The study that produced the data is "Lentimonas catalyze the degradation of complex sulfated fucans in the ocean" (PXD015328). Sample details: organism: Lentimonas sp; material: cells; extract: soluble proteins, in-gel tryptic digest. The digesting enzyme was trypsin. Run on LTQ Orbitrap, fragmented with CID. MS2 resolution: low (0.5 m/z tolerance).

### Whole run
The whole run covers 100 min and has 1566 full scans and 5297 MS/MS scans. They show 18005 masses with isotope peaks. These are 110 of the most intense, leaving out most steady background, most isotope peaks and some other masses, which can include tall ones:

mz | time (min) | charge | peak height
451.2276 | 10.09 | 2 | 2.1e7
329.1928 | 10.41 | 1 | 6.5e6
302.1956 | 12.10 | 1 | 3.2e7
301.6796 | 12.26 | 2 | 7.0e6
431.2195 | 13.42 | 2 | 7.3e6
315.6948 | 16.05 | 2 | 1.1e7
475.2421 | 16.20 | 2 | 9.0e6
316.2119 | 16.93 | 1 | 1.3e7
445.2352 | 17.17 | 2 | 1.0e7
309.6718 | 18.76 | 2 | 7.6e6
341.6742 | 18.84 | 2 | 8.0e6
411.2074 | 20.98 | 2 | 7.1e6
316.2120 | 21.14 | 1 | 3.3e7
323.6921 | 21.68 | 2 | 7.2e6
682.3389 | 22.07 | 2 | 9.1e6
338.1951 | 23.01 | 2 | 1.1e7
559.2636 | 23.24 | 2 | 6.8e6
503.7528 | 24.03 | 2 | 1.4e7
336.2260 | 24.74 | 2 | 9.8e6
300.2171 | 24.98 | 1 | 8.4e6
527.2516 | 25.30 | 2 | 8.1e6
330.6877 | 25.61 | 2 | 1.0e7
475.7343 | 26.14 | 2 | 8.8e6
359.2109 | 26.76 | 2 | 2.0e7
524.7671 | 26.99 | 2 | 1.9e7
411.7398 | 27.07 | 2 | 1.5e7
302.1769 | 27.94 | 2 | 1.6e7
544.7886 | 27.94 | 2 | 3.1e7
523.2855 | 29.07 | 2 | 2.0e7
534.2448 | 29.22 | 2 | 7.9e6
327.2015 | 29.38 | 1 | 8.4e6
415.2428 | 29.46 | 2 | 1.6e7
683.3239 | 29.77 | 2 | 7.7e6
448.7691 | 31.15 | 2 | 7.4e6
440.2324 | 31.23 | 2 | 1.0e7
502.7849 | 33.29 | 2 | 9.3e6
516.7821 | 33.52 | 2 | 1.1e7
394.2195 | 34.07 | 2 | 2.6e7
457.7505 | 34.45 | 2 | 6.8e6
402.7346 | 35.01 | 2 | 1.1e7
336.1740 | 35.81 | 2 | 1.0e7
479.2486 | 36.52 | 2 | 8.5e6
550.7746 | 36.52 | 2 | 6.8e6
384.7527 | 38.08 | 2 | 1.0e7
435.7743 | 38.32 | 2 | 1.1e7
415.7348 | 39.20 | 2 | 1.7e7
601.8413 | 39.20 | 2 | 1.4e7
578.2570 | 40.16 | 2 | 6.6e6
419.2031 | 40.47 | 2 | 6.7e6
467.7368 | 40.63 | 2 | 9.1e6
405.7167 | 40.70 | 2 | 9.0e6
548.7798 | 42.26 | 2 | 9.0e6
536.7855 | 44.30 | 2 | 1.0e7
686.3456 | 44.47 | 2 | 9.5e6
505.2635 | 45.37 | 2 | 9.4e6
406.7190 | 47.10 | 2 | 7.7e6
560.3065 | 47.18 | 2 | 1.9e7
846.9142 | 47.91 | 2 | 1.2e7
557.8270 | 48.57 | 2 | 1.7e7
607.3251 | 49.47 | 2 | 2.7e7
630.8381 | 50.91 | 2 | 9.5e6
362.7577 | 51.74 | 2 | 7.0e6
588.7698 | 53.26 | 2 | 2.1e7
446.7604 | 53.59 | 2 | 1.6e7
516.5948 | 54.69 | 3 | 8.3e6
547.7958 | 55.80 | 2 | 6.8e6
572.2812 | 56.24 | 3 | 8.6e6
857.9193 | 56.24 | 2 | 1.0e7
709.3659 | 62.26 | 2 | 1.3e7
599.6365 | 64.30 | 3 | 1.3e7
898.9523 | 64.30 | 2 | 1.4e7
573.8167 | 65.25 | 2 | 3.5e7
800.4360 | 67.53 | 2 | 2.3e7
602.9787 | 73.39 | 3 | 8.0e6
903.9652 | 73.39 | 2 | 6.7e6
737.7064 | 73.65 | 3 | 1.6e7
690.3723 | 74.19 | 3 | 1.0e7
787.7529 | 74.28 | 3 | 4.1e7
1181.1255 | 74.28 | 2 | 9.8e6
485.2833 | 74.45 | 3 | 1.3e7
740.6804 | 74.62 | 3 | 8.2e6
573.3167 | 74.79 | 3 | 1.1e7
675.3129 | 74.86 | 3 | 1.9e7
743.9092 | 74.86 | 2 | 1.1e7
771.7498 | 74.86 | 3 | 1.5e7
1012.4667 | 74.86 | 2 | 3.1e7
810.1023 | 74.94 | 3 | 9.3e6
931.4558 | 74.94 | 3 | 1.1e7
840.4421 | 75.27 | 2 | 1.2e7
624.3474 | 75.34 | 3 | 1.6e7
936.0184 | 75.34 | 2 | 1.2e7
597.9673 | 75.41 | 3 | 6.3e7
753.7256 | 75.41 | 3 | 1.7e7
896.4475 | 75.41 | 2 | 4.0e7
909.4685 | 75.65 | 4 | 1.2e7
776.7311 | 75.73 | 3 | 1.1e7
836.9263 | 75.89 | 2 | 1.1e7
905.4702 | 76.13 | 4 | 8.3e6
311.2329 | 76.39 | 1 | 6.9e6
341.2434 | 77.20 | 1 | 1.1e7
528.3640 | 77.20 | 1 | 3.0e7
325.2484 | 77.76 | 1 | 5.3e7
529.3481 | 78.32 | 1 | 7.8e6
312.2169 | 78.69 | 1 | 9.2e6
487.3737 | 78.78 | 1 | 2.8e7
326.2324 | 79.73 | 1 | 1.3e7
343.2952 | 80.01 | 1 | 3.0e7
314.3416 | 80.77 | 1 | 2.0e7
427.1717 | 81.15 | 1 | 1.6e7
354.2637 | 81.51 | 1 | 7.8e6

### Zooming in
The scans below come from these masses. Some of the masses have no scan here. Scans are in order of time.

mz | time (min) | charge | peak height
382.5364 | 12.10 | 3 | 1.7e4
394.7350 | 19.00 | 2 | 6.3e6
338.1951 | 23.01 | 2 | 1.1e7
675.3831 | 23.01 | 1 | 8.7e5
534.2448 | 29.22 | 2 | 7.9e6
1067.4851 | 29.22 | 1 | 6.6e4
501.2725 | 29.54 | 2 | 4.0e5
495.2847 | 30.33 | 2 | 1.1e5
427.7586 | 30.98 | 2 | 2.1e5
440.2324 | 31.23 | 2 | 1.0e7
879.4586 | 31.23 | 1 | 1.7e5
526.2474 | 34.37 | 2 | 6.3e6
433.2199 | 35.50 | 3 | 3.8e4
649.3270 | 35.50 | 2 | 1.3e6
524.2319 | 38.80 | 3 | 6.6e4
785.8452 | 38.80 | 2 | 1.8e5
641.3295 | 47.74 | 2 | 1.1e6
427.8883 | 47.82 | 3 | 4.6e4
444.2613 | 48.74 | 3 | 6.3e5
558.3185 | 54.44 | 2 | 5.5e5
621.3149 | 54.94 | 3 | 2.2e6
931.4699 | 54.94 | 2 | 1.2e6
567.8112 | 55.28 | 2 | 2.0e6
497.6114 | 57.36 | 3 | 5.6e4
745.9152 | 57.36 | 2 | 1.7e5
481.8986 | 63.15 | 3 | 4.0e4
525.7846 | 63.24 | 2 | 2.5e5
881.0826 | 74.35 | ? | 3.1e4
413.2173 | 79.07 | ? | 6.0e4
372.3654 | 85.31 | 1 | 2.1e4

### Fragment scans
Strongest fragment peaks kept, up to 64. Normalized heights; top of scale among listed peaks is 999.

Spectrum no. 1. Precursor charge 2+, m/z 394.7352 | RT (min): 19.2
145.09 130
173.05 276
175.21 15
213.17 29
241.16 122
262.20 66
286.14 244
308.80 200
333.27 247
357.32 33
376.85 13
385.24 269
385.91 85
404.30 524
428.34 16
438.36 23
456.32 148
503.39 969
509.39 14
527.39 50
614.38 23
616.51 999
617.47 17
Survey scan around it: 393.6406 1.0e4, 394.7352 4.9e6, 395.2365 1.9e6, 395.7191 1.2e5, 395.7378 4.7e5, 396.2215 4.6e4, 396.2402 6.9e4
Rank 1: TALAVASR
Reliability: possible, 50%
Other contenders: TAIAVASR [possible, 50%]
Mass alone cannot separate the I and L versions.
Fragment ions under the best match: a2 = 145.09 | b2 = 173.05 | y1 = 175.21 | y2 = 262.20 | b3 = 286.14 | y6^2+ = 308.80 | y3 = 333.27 | b4 = 357.32 | parent-H2O^2+ = 385.91 | b5-H2O = 438.36 | b5 = 456.32 | y5 = 503.39 | b6-H2O = 509.39 | b6 = 527.39 | b7 = 614.38 | y6 = 616.51 | y6 M+1 = 617.47

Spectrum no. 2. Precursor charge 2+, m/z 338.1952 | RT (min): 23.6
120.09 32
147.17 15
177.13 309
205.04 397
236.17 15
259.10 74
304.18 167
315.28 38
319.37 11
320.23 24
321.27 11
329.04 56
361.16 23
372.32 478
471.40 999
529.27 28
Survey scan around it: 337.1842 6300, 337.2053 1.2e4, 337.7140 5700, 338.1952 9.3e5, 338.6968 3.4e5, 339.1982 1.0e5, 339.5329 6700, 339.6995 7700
Rank 1: GFVGPAK
Reliability: confident, 98%
Fragment ions: Imm-F = 120.09 | y1 = 147.17 | a2 = 177.13 | b2 = 205.04 | b3 = 304.18 | y3 = 315.28 | b4 = 361.16 | y4 = 372.32 | y5 = 471.40 | b6 = 529.27

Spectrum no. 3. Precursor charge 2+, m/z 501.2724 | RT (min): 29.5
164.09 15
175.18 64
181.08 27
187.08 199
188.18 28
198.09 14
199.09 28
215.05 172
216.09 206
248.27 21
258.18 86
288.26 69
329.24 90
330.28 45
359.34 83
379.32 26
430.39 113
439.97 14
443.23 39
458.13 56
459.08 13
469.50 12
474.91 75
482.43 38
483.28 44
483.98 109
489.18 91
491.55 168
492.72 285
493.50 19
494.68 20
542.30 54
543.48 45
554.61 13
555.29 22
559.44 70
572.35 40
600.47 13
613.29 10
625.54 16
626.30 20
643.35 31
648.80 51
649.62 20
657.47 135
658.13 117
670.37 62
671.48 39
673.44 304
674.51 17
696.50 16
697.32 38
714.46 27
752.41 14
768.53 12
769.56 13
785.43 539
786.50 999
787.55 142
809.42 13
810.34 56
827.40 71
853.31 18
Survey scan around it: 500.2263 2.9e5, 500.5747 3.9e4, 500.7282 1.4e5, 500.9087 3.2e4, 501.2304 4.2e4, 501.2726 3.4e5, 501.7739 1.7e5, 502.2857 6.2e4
Rank 1: SQLNEAAIR
Reliability: confident, 99%
Fragment ions: y1 = 175.18 | b2-NH3 = 199.09 | b2 = 216.09 | y2 = 288.26 | b3 = 329.24 | y3 = 359.34 | y4 = 430.39 | b4 = 443.23 | y5-NH3 = 542.30 | b5-NH3 = 555.29 | y5 = 559.44 | b5 = 572.35 | b6-NH3 = 626.30 | b6 = 643.35 | y6 = 673.44 | y6 M+1 = 674.51 | b7-NH3 = 697.32 | b7 = 714.46 | y7 = 786.50 | y7 M+1 = 787.55 | b8 = 827.40

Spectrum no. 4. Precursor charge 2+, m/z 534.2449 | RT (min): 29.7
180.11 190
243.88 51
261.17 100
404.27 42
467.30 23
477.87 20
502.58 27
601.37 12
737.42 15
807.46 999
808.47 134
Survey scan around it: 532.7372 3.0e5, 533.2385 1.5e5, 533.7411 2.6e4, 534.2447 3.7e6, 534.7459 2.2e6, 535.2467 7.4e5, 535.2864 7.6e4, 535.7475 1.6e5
Rank 1: IM[Oxidation]PQDYER
Reliability: probable, 90%
Fragment ions: b2 = 261.17 | y6^2+ = 404.27 | y3 = 467.30 | y7^2+ = 477.87 | b5 = 601.37 | y6 = 807.46 | y6 M+1 = 808.47

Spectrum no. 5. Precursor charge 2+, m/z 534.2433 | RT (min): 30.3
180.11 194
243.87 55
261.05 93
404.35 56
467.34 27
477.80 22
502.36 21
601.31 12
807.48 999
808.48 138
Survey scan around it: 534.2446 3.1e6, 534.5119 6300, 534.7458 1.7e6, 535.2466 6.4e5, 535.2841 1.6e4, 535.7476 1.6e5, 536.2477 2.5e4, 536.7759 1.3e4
The same precursor as scan 4. Recurring here: scan 4's b2, b5, y3, y6, y6^2+ and y7^2+.
Rank 1: IM[Oxidation]PQDYER
Reliability: probable, 90%
Fragment ions: b2 = 261.05 | y6^2+ = 404.35 | y3 = 467.34 | y7^2+ = 477.80 | b5 = 601.31 | y6 = 807.48 | y6 M+1 = 808.48

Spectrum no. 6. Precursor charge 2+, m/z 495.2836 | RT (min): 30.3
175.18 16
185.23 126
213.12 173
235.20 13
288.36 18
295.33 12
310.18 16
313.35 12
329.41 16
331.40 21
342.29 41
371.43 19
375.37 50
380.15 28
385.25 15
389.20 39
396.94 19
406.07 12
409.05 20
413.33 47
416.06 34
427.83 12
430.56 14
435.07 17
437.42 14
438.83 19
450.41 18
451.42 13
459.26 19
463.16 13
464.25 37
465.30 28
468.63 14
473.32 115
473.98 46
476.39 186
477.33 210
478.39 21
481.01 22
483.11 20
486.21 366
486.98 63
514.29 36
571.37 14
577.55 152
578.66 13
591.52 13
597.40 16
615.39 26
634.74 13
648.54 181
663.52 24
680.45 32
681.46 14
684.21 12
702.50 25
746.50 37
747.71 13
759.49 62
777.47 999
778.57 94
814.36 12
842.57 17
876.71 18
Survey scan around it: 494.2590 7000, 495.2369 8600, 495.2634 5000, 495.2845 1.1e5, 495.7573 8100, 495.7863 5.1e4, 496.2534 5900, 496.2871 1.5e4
Rank 1: IVEATTSLR
Reliability: confident, 99%
Fragment ions: a2 = 185.23 | b2 = 213.12 | b3 = 342.29 | y3 = 375.37 | y7^2+ = 389.20 | b4 = 413.33 | y4 = 476.39 | parent-H2O^2+ = 486.21 | b5 = 514.29 | y5 = 577.55 | y5 M+1 = 578.66 | b6 = 615.39 | y6 = 648.54 | b7 = 702.50 | y7-H2O = 759.49 | y7 = 777.47 | y7 M+1 = 778.57

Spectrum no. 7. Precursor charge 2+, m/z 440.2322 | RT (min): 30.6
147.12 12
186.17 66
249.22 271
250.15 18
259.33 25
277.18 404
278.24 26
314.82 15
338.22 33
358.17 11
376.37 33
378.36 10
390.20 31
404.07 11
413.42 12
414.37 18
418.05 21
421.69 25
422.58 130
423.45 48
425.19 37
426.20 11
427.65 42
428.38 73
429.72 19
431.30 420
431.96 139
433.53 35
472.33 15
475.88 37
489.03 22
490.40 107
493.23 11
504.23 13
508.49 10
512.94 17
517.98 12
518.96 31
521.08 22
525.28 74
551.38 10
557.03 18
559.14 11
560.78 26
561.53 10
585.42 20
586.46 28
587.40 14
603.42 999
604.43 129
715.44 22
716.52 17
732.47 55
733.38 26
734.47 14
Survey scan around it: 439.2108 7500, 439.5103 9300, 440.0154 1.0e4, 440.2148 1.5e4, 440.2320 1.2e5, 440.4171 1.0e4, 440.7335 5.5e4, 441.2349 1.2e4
Rank 1: FELNTQK
Reliability: probable, 95%
Fragment ions: a2 = 249.22 | b2 = 277.18 | y3 = 376.37 | b3 = 390.20 | parent-H2O^2+ = 431.30 | y4 = 490.40 | y5-NH3 = 586.46 | y5 = 603.42 | y5 M+1 = 604.43 | y6 = 732.47 | b6 = 733.38 | b6 M+1 = 734.47

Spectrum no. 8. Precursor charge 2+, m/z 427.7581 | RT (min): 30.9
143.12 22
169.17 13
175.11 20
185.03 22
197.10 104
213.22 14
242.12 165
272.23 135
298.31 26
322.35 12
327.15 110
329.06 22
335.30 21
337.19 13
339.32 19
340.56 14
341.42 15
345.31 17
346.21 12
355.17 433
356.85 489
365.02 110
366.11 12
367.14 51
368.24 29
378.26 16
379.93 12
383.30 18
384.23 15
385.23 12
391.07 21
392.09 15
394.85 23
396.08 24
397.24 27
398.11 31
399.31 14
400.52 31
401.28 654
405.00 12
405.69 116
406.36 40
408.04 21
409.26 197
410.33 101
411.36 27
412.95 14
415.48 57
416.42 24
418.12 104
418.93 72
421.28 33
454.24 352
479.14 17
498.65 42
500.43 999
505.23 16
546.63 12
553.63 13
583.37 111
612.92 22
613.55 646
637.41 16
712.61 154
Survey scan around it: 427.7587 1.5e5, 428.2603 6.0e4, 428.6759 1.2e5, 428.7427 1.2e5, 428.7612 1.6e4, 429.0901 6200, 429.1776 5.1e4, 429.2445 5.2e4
Rank 1: AAVLVEPR
Reliability: confident, 99%
Fragment ions: b2 = 143.12 | y1 = 175.11 | b3 = 242.12 | y2 = 272.23 | b4 = 355.17 | y6^2+ = 356.85 | y3 = 401.28 | b5 = 454.24 | y4 = 500.43 | b6 = 583.37 | y5 = 613.55 | y6 = 712.61

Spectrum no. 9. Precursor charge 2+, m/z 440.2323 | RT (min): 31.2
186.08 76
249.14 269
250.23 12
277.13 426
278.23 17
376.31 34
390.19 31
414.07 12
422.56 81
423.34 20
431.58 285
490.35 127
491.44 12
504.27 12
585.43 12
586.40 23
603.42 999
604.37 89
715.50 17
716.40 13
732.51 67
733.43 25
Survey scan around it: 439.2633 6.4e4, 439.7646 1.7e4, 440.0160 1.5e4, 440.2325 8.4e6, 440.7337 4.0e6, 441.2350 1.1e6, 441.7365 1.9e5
The same precursor as scan 7. Shared peaks include scan 7's b2, b3, b6, y3, y4, y5 and y6.
Rank 1: FELNTQK
Reliability: confident, 99%
Fragment ions: a2 = 249.14 | b2 = 277.13 | y3 = 376.31 | b3 = 390.19 | parent-H2O^2+ = 431.58 | y4 = 490.35 | y4 M+1 = 491.44 | b4 = 504.27 | y5-H2O = 585.43 | y5-NH3 = 586.40 | y5 = 603.42 | y5 M+1 = 604.37 | y6 = 732.51 | b6 = 733.43

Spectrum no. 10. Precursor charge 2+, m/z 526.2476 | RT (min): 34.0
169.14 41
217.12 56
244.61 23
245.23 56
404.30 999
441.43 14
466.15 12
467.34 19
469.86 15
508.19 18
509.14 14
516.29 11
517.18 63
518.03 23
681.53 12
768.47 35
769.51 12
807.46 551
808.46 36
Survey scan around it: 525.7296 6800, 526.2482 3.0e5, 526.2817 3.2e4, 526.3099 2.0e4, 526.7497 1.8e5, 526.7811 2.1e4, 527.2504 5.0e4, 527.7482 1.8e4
Compared with scan 5, the neutral mass is about 15.99 Da lighter. Recurring here: scan 5's y3, y6 and y6^2+. Shifted by that mass: that scan's b2 to 245.23.
Rank 1: IMPQDYER
Reliability: probable, 90%
Fragment ions: a2 = 217.12 | b2 = 245.23 | y6^2+ = 404.30 | y3 = 467.34 | parent-H2O^2+ = 517.18 | y6 = 807.46 | y6 M+1 = 808.46

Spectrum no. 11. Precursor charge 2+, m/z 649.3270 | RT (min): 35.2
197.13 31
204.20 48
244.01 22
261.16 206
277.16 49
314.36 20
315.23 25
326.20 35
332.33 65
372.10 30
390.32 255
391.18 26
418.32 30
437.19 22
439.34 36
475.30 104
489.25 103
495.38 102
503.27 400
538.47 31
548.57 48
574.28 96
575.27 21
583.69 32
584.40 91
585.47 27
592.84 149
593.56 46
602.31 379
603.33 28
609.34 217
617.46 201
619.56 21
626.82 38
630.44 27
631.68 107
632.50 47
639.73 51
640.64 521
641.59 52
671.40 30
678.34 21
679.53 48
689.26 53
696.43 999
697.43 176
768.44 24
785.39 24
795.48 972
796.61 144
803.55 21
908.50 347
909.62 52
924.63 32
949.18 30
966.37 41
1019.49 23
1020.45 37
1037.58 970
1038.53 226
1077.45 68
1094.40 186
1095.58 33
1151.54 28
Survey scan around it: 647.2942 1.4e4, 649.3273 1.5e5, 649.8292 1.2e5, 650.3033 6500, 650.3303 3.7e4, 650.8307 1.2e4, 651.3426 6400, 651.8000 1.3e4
Rank 1: IM[Oxidation]EIVSNYQGK
Reliability: confident, 99%
Fragment ions: y2 = 204.20 | b2 = 261.16 | y3-H2O = 314.36 | y3-NH3 = 315.23 | y3 = 332.33 | b3-H2O = 372.10 | b3 = 390.32 | b3 M+1 = 391.18 | a4 = 475.30 | y4 = 495.38 | b4 = 503.27 | a5 = 574.28 | y10^2+ = 592.84 | b5 = 602.31 | b5 M+1 = 603.33 | y5 = 609.34 | parent-H2O^2+ = 640.64 | b6-H2O = 671.40 | y6-H2O = 678.34 | b6 = 689.26 | y6 = 696.43 | y6 M+1 = 697.43 | b7-H2O = 785.39 | y7 = 795.48 | y7 M+1 = 796.61 | b7 = 803.55 | y8 = 908.50 | y8 M+1 = 909.62 | b8 = 966.37 | y9-H2O = 1019.49 | y9-NH3 = 1020.45 | y9 = 1037.58 | y9 M+1 = 1038.53 | b9-NH3 = 1077.45 | b10 = 1151.54

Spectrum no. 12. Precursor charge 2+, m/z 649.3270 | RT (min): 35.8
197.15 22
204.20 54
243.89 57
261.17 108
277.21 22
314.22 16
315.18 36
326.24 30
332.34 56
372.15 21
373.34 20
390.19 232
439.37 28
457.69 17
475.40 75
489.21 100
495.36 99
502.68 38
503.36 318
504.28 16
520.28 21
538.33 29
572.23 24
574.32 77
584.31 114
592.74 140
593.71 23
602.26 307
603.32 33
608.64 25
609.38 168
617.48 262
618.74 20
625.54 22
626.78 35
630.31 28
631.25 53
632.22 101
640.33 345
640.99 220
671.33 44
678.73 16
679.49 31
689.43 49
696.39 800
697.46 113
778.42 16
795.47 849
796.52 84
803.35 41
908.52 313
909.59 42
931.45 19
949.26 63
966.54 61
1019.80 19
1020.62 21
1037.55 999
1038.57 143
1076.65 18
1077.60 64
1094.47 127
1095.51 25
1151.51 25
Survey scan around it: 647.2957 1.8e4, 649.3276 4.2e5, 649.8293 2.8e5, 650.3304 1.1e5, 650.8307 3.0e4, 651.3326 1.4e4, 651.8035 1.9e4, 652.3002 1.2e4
Same precursor as scan 11. The peaks in common include that scan's y3, y4, y5, y6, y7, y8, y9 and y10^2+.
Rank 1: IM[Oxidation]EIVSNYQGK
Reliability: confident, 99%
Fragment ions: y2 = 204.20 | b2 = 261.17 | y3-H2O = 314.22 | y3-NH3 = 315.18 | y3 = 332.34 | b3-H2O = 372.15 | b3 = 390.19 | a4 = 475.40 | y4 = 495.36 | b4 = 503.36 | b4 M+1 = 504.28 | a5 = 574.32 | b5-H2O = 584.31 | y10^2+ = 592.74 | b5 = 602.26 | b5 M+1 = 603.32 | y5 = 609.38 | parent-H2O^2+ = 640.33 | b6-H2O = 671.33 | b6 = 689.43 | y6 = 696.39 | y6 M+1 = 697.46 | y7-NH3 = 778.42 | y7 = 795.47 | y7 M+1 = 796.52 | b7 = 803.35 | y8 = 908.52 | y8 M+1 = 909.59 | b8 = 966.54 | y9-NH3 = 1020.62 | y9 = 1037.55 | y9 M+1 = 1038.57 | b9-NH3 = 1077.60 | b9 = 1094.47 | b9 M+1 = 1095.51 | b10 = 1151.51

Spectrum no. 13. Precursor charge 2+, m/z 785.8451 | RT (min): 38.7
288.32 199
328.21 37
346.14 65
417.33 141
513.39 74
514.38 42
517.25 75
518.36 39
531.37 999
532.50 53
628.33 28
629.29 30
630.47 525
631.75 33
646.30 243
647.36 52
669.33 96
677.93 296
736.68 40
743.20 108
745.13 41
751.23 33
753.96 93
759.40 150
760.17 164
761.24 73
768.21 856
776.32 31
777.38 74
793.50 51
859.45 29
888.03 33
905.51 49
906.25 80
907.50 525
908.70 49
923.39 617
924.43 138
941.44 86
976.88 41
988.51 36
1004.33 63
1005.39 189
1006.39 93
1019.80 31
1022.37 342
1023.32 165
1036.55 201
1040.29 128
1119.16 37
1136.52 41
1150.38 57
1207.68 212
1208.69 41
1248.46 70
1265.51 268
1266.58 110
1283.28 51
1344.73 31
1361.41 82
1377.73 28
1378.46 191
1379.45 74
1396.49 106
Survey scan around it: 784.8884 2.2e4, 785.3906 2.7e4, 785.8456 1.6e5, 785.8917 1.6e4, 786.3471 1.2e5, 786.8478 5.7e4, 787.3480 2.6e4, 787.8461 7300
Rank 1: ESM[Oxidation]GNENYVNEIR
Reliability: confident, 99%
Fragment ions: y2 = 288.32 | b3-H2O = 346.14 | y3 = 417.33 | y4-H2O = 513.39 | b5-H2O = 517.25 | y4 = 531.37 | y4 M+1 = 532.50 | y5 = 630.47 | b6-H2O = 646.30 | y11^2+ = 677.93 | y6 = 793.50 | y7 = 907.50 | y7 M+1 = 908.70 | b8-H2O = 923.39 | b8-H2O M+1 = 924.43 | b8 = 941.44 | b9-H2O = 1022.37 | b9-H2O M+1 = 1023.32 | y8 = 1036.55 | b10-H2O = 1136.52 | y10 = 1207.68 | y10 M+1 = 1208.69 | b11-H2O = 1265.51

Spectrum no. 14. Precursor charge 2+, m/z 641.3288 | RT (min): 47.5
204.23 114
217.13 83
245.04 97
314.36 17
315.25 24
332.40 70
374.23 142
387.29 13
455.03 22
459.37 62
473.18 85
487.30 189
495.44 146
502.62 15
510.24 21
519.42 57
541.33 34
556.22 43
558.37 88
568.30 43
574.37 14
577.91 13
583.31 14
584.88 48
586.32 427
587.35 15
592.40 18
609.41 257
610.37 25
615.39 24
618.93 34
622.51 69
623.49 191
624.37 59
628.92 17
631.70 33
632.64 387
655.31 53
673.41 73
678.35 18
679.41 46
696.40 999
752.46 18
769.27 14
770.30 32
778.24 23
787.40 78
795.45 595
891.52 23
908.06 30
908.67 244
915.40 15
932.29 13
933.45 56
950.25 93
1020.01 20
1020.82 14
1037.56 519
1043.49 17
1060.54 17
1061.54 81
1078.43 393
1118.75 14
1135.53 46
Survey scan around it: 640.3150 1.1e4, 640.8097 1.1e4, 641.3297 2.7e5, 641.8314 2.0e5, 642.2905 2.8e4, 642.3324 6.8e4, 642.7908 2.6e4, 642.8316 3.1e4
Relative to scan 11, this peptide measures about 16.00 Da lighter. The peaks in common include that scan's y2, y3, y4, y5, y6, y7, y8 and y9. Shifted by that mass: that scan's b2 to 245.04, b3 to 374.23, b4 to 487.30, b5 to 586.32, b6 to 673.41.
Rank 1: IMEIVSNYQGK
Reliability: confident, 99%
Fragment ions: y2 = 204.23 | a2 = 217.13 | b2 = 245.04 | y3-NH3 = 315.25 | y3 = 332.40 | b3 = 374.23 | y8^2+ = 455.03 | a4 = 459.37 | b4 = 487.30 | y4 = 495.44 | y9^2+ = 519.42 | a5 = 558.37 | b5-H2O = 568.30 | y10^2+ = 584.88 | b5 = 586.32 | b5 M+1 = 587.35 | y5 = 609.41 | y5 M+1 = 610.37 | parent-H2O^2+ = 632.64 | b6-H2O = 655.31 | b6 = 673.41 | y6-NH3 = 679.41 | y6 = 696.40 | b7 = 787.40 | y7 = 795.45 | y8-NH3 = 891.52 | y8 = 908.67 | b8-NH3 = 933.45 | y9 = 1037.56 | b9-H2O = 1060.54 | b9-NH3 = 1061.54 | b9 = 1078.43 | b10 = 1135.53

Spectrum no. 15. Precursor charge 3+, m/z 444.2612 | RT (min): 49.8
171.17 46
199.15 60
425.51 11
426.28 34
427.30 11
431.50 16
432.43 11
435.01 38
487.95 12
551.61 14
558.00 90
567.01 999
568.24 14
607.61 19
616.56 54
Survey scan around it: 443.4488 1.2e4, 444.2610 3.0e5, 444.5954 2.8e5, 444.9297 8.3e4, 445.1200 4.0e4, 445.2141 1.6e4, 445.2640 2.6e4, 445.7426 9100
Rank 1: VVGTITGAEISRK
Reliability: probable, 90%
Fragment ions: a2 = 171.17 | b2 = 199.15 | y11-H2O^2+ = 558.00 | y11^2+ = 567.01 | y12^2+ = 616.56

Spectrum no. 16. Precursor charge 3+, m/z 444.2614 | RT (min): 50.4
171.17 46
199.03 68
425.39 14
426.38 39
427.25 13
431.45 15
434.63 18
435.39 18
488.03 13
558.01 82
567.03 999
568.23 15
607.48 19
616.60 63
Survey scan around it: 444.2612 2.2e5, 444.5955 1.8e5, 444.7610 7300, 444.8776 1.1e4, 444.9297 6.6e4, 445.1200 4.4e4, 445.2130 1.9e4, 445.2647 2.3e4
Same precursor as scan 15. The peaks in common include scan 15's b2, y11^2+ and y12^2+.
Rank 1: VVGTITGAEISRK
Reliability: probable, 90%
Fragment ions: a2 = 171.17 | b2 = 199.03 | y11-H2O^2+ = 558.01 | y11^2+ = 567.03 | y12^2+ = 616.60

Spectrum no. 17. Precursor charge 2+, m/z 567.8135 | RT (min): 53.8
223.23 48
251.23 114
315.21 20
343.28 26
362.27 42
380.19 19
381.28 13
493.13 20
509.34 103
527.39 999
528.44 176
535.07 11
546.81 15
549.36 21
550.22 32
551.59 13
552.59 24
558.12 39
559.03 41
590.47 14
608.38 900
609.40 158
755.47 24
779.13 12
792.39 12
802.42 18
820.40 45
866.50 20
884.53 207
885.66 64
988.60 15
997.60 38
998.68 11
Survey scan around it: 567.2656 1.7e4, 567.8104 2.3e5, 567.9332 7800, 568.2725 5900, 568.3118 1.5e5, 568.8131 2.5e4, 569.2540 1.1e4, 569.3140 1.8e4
Rank 1: HIEIDPSPVK
Reliability: confident, 99%
Fragment ions: a2 = 223.23 | b2 = 251.23 | y3 = 343.28 | b3-H2O = 362.27 | b3 = 380.19 | y5-H2O = 509.34 | y5 = 527.39 | y5 M+1 = 528.44 | parent-H2O^2+ = 559.03 | b5 = 608.38 | b5 M+1 = 609.40 | y7 = 755.47 | b7 = 792.39 | y8-H2O = 866.50 | y8 = 884.53 | y8 M+1 = 885.66 | b9 = 988.60 | y9 = 997.60 | y9 M+1 = 998.68

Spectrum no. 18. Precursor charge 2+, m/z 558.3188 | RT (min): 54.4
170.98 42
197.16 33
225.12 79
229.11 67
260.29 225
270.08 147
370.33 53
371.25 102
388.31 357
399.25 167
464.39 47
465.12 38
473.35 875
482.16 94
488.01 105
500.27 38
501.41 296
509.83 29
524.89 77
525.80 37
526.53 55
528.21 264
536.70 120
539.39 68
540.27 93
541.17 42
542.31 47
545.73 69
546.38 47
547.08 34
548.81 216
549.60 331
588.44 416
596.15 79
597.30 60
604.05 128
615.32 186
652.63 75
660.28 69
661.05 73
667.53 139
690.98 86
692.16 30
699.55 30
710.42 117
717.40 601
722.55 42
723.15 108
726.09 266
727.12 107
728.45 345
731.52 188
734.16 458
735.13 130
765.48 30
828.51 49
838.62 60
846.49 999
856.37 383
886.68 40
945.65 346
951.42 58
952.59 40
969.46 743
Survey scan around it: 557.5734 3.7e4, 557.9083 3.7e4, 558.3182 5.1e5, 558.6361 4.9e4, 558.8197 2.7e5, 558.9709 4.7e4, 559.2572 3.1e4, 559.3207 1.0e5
Rank 1: GLVEESLQIK
Reliability: confident, 99%
Fragment ions: y2 = 260.29 | b3 = 270.08 | y3-H2O = 370.33 | a4 or y3-NH3 = 371.25 | y3 = 388.31 | b4 = 399.25 | y8^2+ = 473.35 | a5 = 500.27 | y4 = 501.41 | b5 = 528.21 | parent-H2O^2+ = 549.60 | y5 = 588.44 | b6 = 615.32 | b7-H2O = 710.42 | y6 = 717.40 | b7 = 728.45 | y7 = 846.49 | b8 = 856.37 | y8 = 945.65 | b9 = 969.46

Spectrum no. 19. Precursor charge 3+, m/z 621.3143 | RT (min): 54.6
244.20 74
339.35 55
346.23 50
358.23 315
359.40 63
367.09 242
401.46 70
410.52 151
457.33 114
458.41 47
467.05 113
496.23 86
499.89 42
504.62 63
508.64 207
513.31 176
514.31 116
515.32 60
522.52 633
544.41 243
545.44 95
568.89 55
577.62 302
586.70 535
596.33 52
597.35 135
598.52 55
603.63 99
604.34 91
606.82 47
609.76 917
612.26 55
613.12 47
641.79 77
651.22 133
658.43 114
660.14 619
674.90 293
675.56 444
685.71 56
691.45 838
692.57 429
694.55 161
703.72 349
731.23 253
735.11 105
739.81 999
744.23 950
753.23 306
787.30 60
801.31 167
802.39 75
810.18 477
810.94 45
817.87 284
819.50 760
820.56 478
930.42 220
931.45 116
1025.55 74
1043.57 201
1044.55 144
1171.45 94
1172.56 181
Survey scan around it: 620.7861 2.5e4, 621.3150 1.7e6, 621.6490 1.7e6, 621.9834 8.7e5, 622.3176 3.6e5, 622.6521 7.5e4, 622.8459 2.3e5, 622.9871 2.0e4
Rank 1: EVGVETGGSNIQFSVNPK
Reliability: confident, 99%
Fragment ions: y2 = 244.20 | y6^2+ = 346.23 | y3 = 358.23 | y3 M+1 = 359.40 | y7^2+ = 410.52 | y4 = 457.33 | y4 M+1 = 458.41 | y8^2+ = 467.05 | b5-H2O = 496.23 | b11-H2O^2+ = 513.31 | b11^2+ = 522.52 | y5 = 544.41 | y5 M+1 = 545.44 | b12-H2O^2+ = 577.62 | b12^2+ = 586.70 | b6-H2O = 597.35 | b6-H2O M+1 = 598.52 | b13^2+ = 660.14 | y13^2+ = 674.90 | y6 = 691.45 | y6 M+1 = 692.57 | b14-H2O^2+ = 694.55 | b14^2+ = 703.72 | y14^2+ = 739.81 | b15^2+ = 753.23 | b16^2+ = 810.18 | y16^2+ = 817.87 | y7 = 819.50 | y7 M+1 = 820.56 | b10 = 930.42 | b10 M+1 = 931.45 | b11-H2O = 1025.55 | b11 = 1043.57 | b11 M+1 = 1044.55

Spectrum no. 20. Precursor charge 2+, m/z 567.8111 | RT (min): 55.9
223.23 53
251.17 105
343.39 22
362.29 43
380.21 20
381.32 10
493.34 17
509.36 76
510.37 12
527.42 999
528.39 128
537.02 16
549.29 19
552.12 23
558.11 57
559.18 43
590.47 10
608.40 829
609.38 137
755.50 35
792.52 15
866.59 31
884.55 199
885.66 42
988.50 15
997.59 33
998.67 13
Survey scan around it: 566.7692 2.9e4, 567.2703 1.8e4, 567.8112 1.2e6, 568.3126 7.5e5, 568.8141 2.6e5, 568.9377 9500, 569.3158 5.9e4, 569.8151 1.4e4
Same precursor as scan 17, but 2 min later. Shared peaks include that scan's b3, b5, b7, y3, y5, y7, y8 and y9.
Rank 1: HIEIDPSPVK
Reliability: confident, 99%
Fragment ions: a2 = 223.23 | b2 = 251.17 | y3 = 343.39 | b3-H2O = 362.29 | b3 = 380.21 | b4 = 493.34 | y5-H2O = 509.36 | y5 = 527.42 | y5 M+1 = 528.39 | b5 = 608.40 | b5 M+1 = 609.38 | y7 = 755.50 | b7 = 792.52 | y8-H2O = 866.59 | y8 = 884.55 | y8 M+1 = 885.66 | y9 = 997.59 | y9 M+1 = 998.67

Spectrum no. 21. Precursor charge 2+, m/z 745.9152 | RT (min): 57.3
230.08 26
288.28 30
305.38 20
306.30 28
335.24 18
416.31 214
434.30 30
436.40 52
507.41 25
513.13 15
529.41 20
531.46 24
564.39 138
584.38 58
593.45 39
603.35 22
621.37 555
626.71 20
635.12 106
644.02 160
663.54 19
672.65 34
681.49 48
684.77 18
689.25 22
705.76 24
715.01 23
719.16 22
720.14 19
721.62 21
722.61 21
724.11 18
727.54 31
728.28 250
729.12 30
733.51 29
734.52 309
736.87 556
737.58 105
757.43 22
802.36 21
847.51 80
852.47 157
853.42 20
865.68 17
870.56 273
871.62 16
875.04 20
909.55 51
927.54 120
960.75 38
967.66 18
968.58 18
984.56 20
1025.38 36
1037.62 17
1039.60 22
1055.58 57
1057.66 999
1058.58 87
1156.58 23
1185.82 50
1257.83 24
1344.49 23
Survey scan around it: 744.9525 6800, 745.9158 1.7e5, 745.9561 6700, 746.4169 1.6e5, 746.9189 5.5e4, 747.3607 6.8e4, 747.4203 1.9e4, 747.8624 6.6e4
Rank 1: GFTQPLLIGGATTSK
Reliability: confident, 99%
Fragment ions: b3-H2O = 288.28 | b3 = 306.30 | y3 = 335.24 | b4-H2O = 416.31 | b4 = 434.30 | y4 = 436.40 | y5 = 507.41 | b5 = 531.46 | y6 = 564.39 | y12^2+ = 593.45 | y7-H2O = 603.35 | y7 = 621.37 | y13-H2O^2+ = 635.12 | y13^2+ = 644.02 | y8 = 734.52 | parent-H2O^2+ = 736.87 | b7 = 757.43 | y9 = 847.51 | b8-H2O = 852.47 | b8 = 870.56 | b8 M+1 = 871.62 | b9-H2O = 909.55 | b9 = 927.54 | y10 = 960.75 | b10 = 984.56 | b11-H2O = 1037.62 | y11-H2O = 1039.60 | b11 = 1055.58 | y11 = 1057.66 | y11 M+1 = 1058.58 | b12 = 1156.58 | y12 = 1185.82 | b13 = 1257.83

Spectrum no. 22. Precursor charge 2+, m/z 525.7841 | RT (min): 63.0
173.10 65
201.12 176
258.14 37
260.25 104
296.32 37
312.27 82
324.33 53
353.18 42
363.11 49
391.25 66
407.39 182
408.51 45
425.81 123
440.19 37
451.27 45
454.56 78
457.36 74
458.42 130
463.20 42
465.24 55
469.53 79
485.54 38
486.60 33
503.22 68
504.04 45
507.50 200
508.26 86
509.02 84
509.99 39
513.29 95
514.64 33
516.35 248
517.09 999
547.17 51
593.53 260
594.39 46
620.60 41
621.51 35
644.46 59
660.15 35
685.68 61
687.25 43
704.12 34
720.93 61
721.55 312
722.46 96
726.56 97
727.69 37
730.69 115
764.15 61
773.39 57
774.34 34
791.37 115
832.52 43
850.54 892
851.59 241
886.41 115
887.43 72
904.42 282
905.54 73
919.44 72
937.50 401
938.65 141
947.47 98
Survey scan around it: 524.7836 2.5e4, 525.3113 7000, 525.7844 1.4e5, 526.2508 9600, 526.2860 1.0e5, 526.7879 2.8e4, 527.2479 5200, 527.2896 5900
Rank 1: LSEQWFLK
Reliability: confident, 99%
Fragment ions: a2 = 173.10 | b2 = 201.12 | y2 = 260.25 | b3-H2O = 312.27 | y3 = 407.39 | y3 M+1 = 408.51 | y6^2+ = 425.81 | b4-H2O = 440.19 | b4 = 458.42 | parent-H2O^2+ = 517.09 | y4 = 593.53 | y4 M+1 = 594.39 | b5 = 644.46 | y5 = 721.55 | y5 M+1 = 722.46 | b6-H2O = 773.39 | b6 = 791.37 | y6-H2O = 832.52 | y6 = 850.54 | y6 M+1 = 851.59 | b7-H2O = 886.41 | b7 = 904.42 | b7 M+1 = 905.54 | y7-H2O = 919.44 | y7 = 937.50 | y7 M+1 = 938.65

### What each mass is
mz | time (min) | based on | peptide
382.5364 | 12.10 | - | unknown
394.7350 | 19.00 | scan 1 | TALAVASR (I or L uncertain)
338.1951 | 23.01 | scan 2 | GFVGPAK
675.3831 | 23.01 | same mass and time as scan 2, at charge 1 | GFVGPAK
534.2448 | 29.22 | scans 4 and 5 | IM[Oxidation]PQDYER
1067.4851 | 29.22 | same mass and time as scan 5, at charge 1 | IM[Oxidation]PQDYER
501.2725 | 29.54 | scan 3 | SQLNEAAIR
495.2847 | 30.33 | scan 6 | IVEATTSLR
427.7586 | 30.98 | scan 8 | AAVLVEPR
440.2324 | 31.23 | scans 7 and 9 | FELNTQK
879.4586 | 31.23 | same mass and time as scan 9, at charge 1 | FELNTQK
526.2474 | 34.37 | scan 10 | IMPQDYER
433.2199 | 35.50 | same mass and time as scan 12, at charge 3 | IM[Oxidation]EIVSNYQGK
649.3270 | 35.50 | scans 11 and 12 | IM[Oxidation]EIVSNYQGK
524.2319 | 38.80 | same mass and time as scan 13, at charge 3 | ESM[Oxidation]GNENYVNEIR
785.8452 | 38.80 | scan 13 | ESM[Oxidation]GNENYVNEIR
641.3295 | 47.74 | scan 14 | IMEIVSNYQGK
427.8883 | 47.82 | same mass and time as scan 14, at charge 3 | IMEIVSNYQGK
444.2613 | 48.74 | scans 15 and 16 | VVGTITGAEISRK
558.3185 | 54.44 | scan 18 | GLVEESLQIK
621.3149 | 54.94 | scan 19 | EVGVETGGSNIQFSVNPK
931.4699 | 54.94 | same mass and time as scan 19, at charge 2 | EVGVETGGSNIQFSVNPK
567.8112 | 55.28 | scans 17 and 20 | HIEIDPSPVK
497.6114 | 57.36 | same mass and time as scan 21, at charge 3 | GFTQPLLIGGATTSK
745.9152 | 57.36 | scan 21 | GFTQPLLIGGATTSK
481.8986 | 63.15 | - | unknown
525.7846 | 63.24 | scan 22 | LSEQWFLK
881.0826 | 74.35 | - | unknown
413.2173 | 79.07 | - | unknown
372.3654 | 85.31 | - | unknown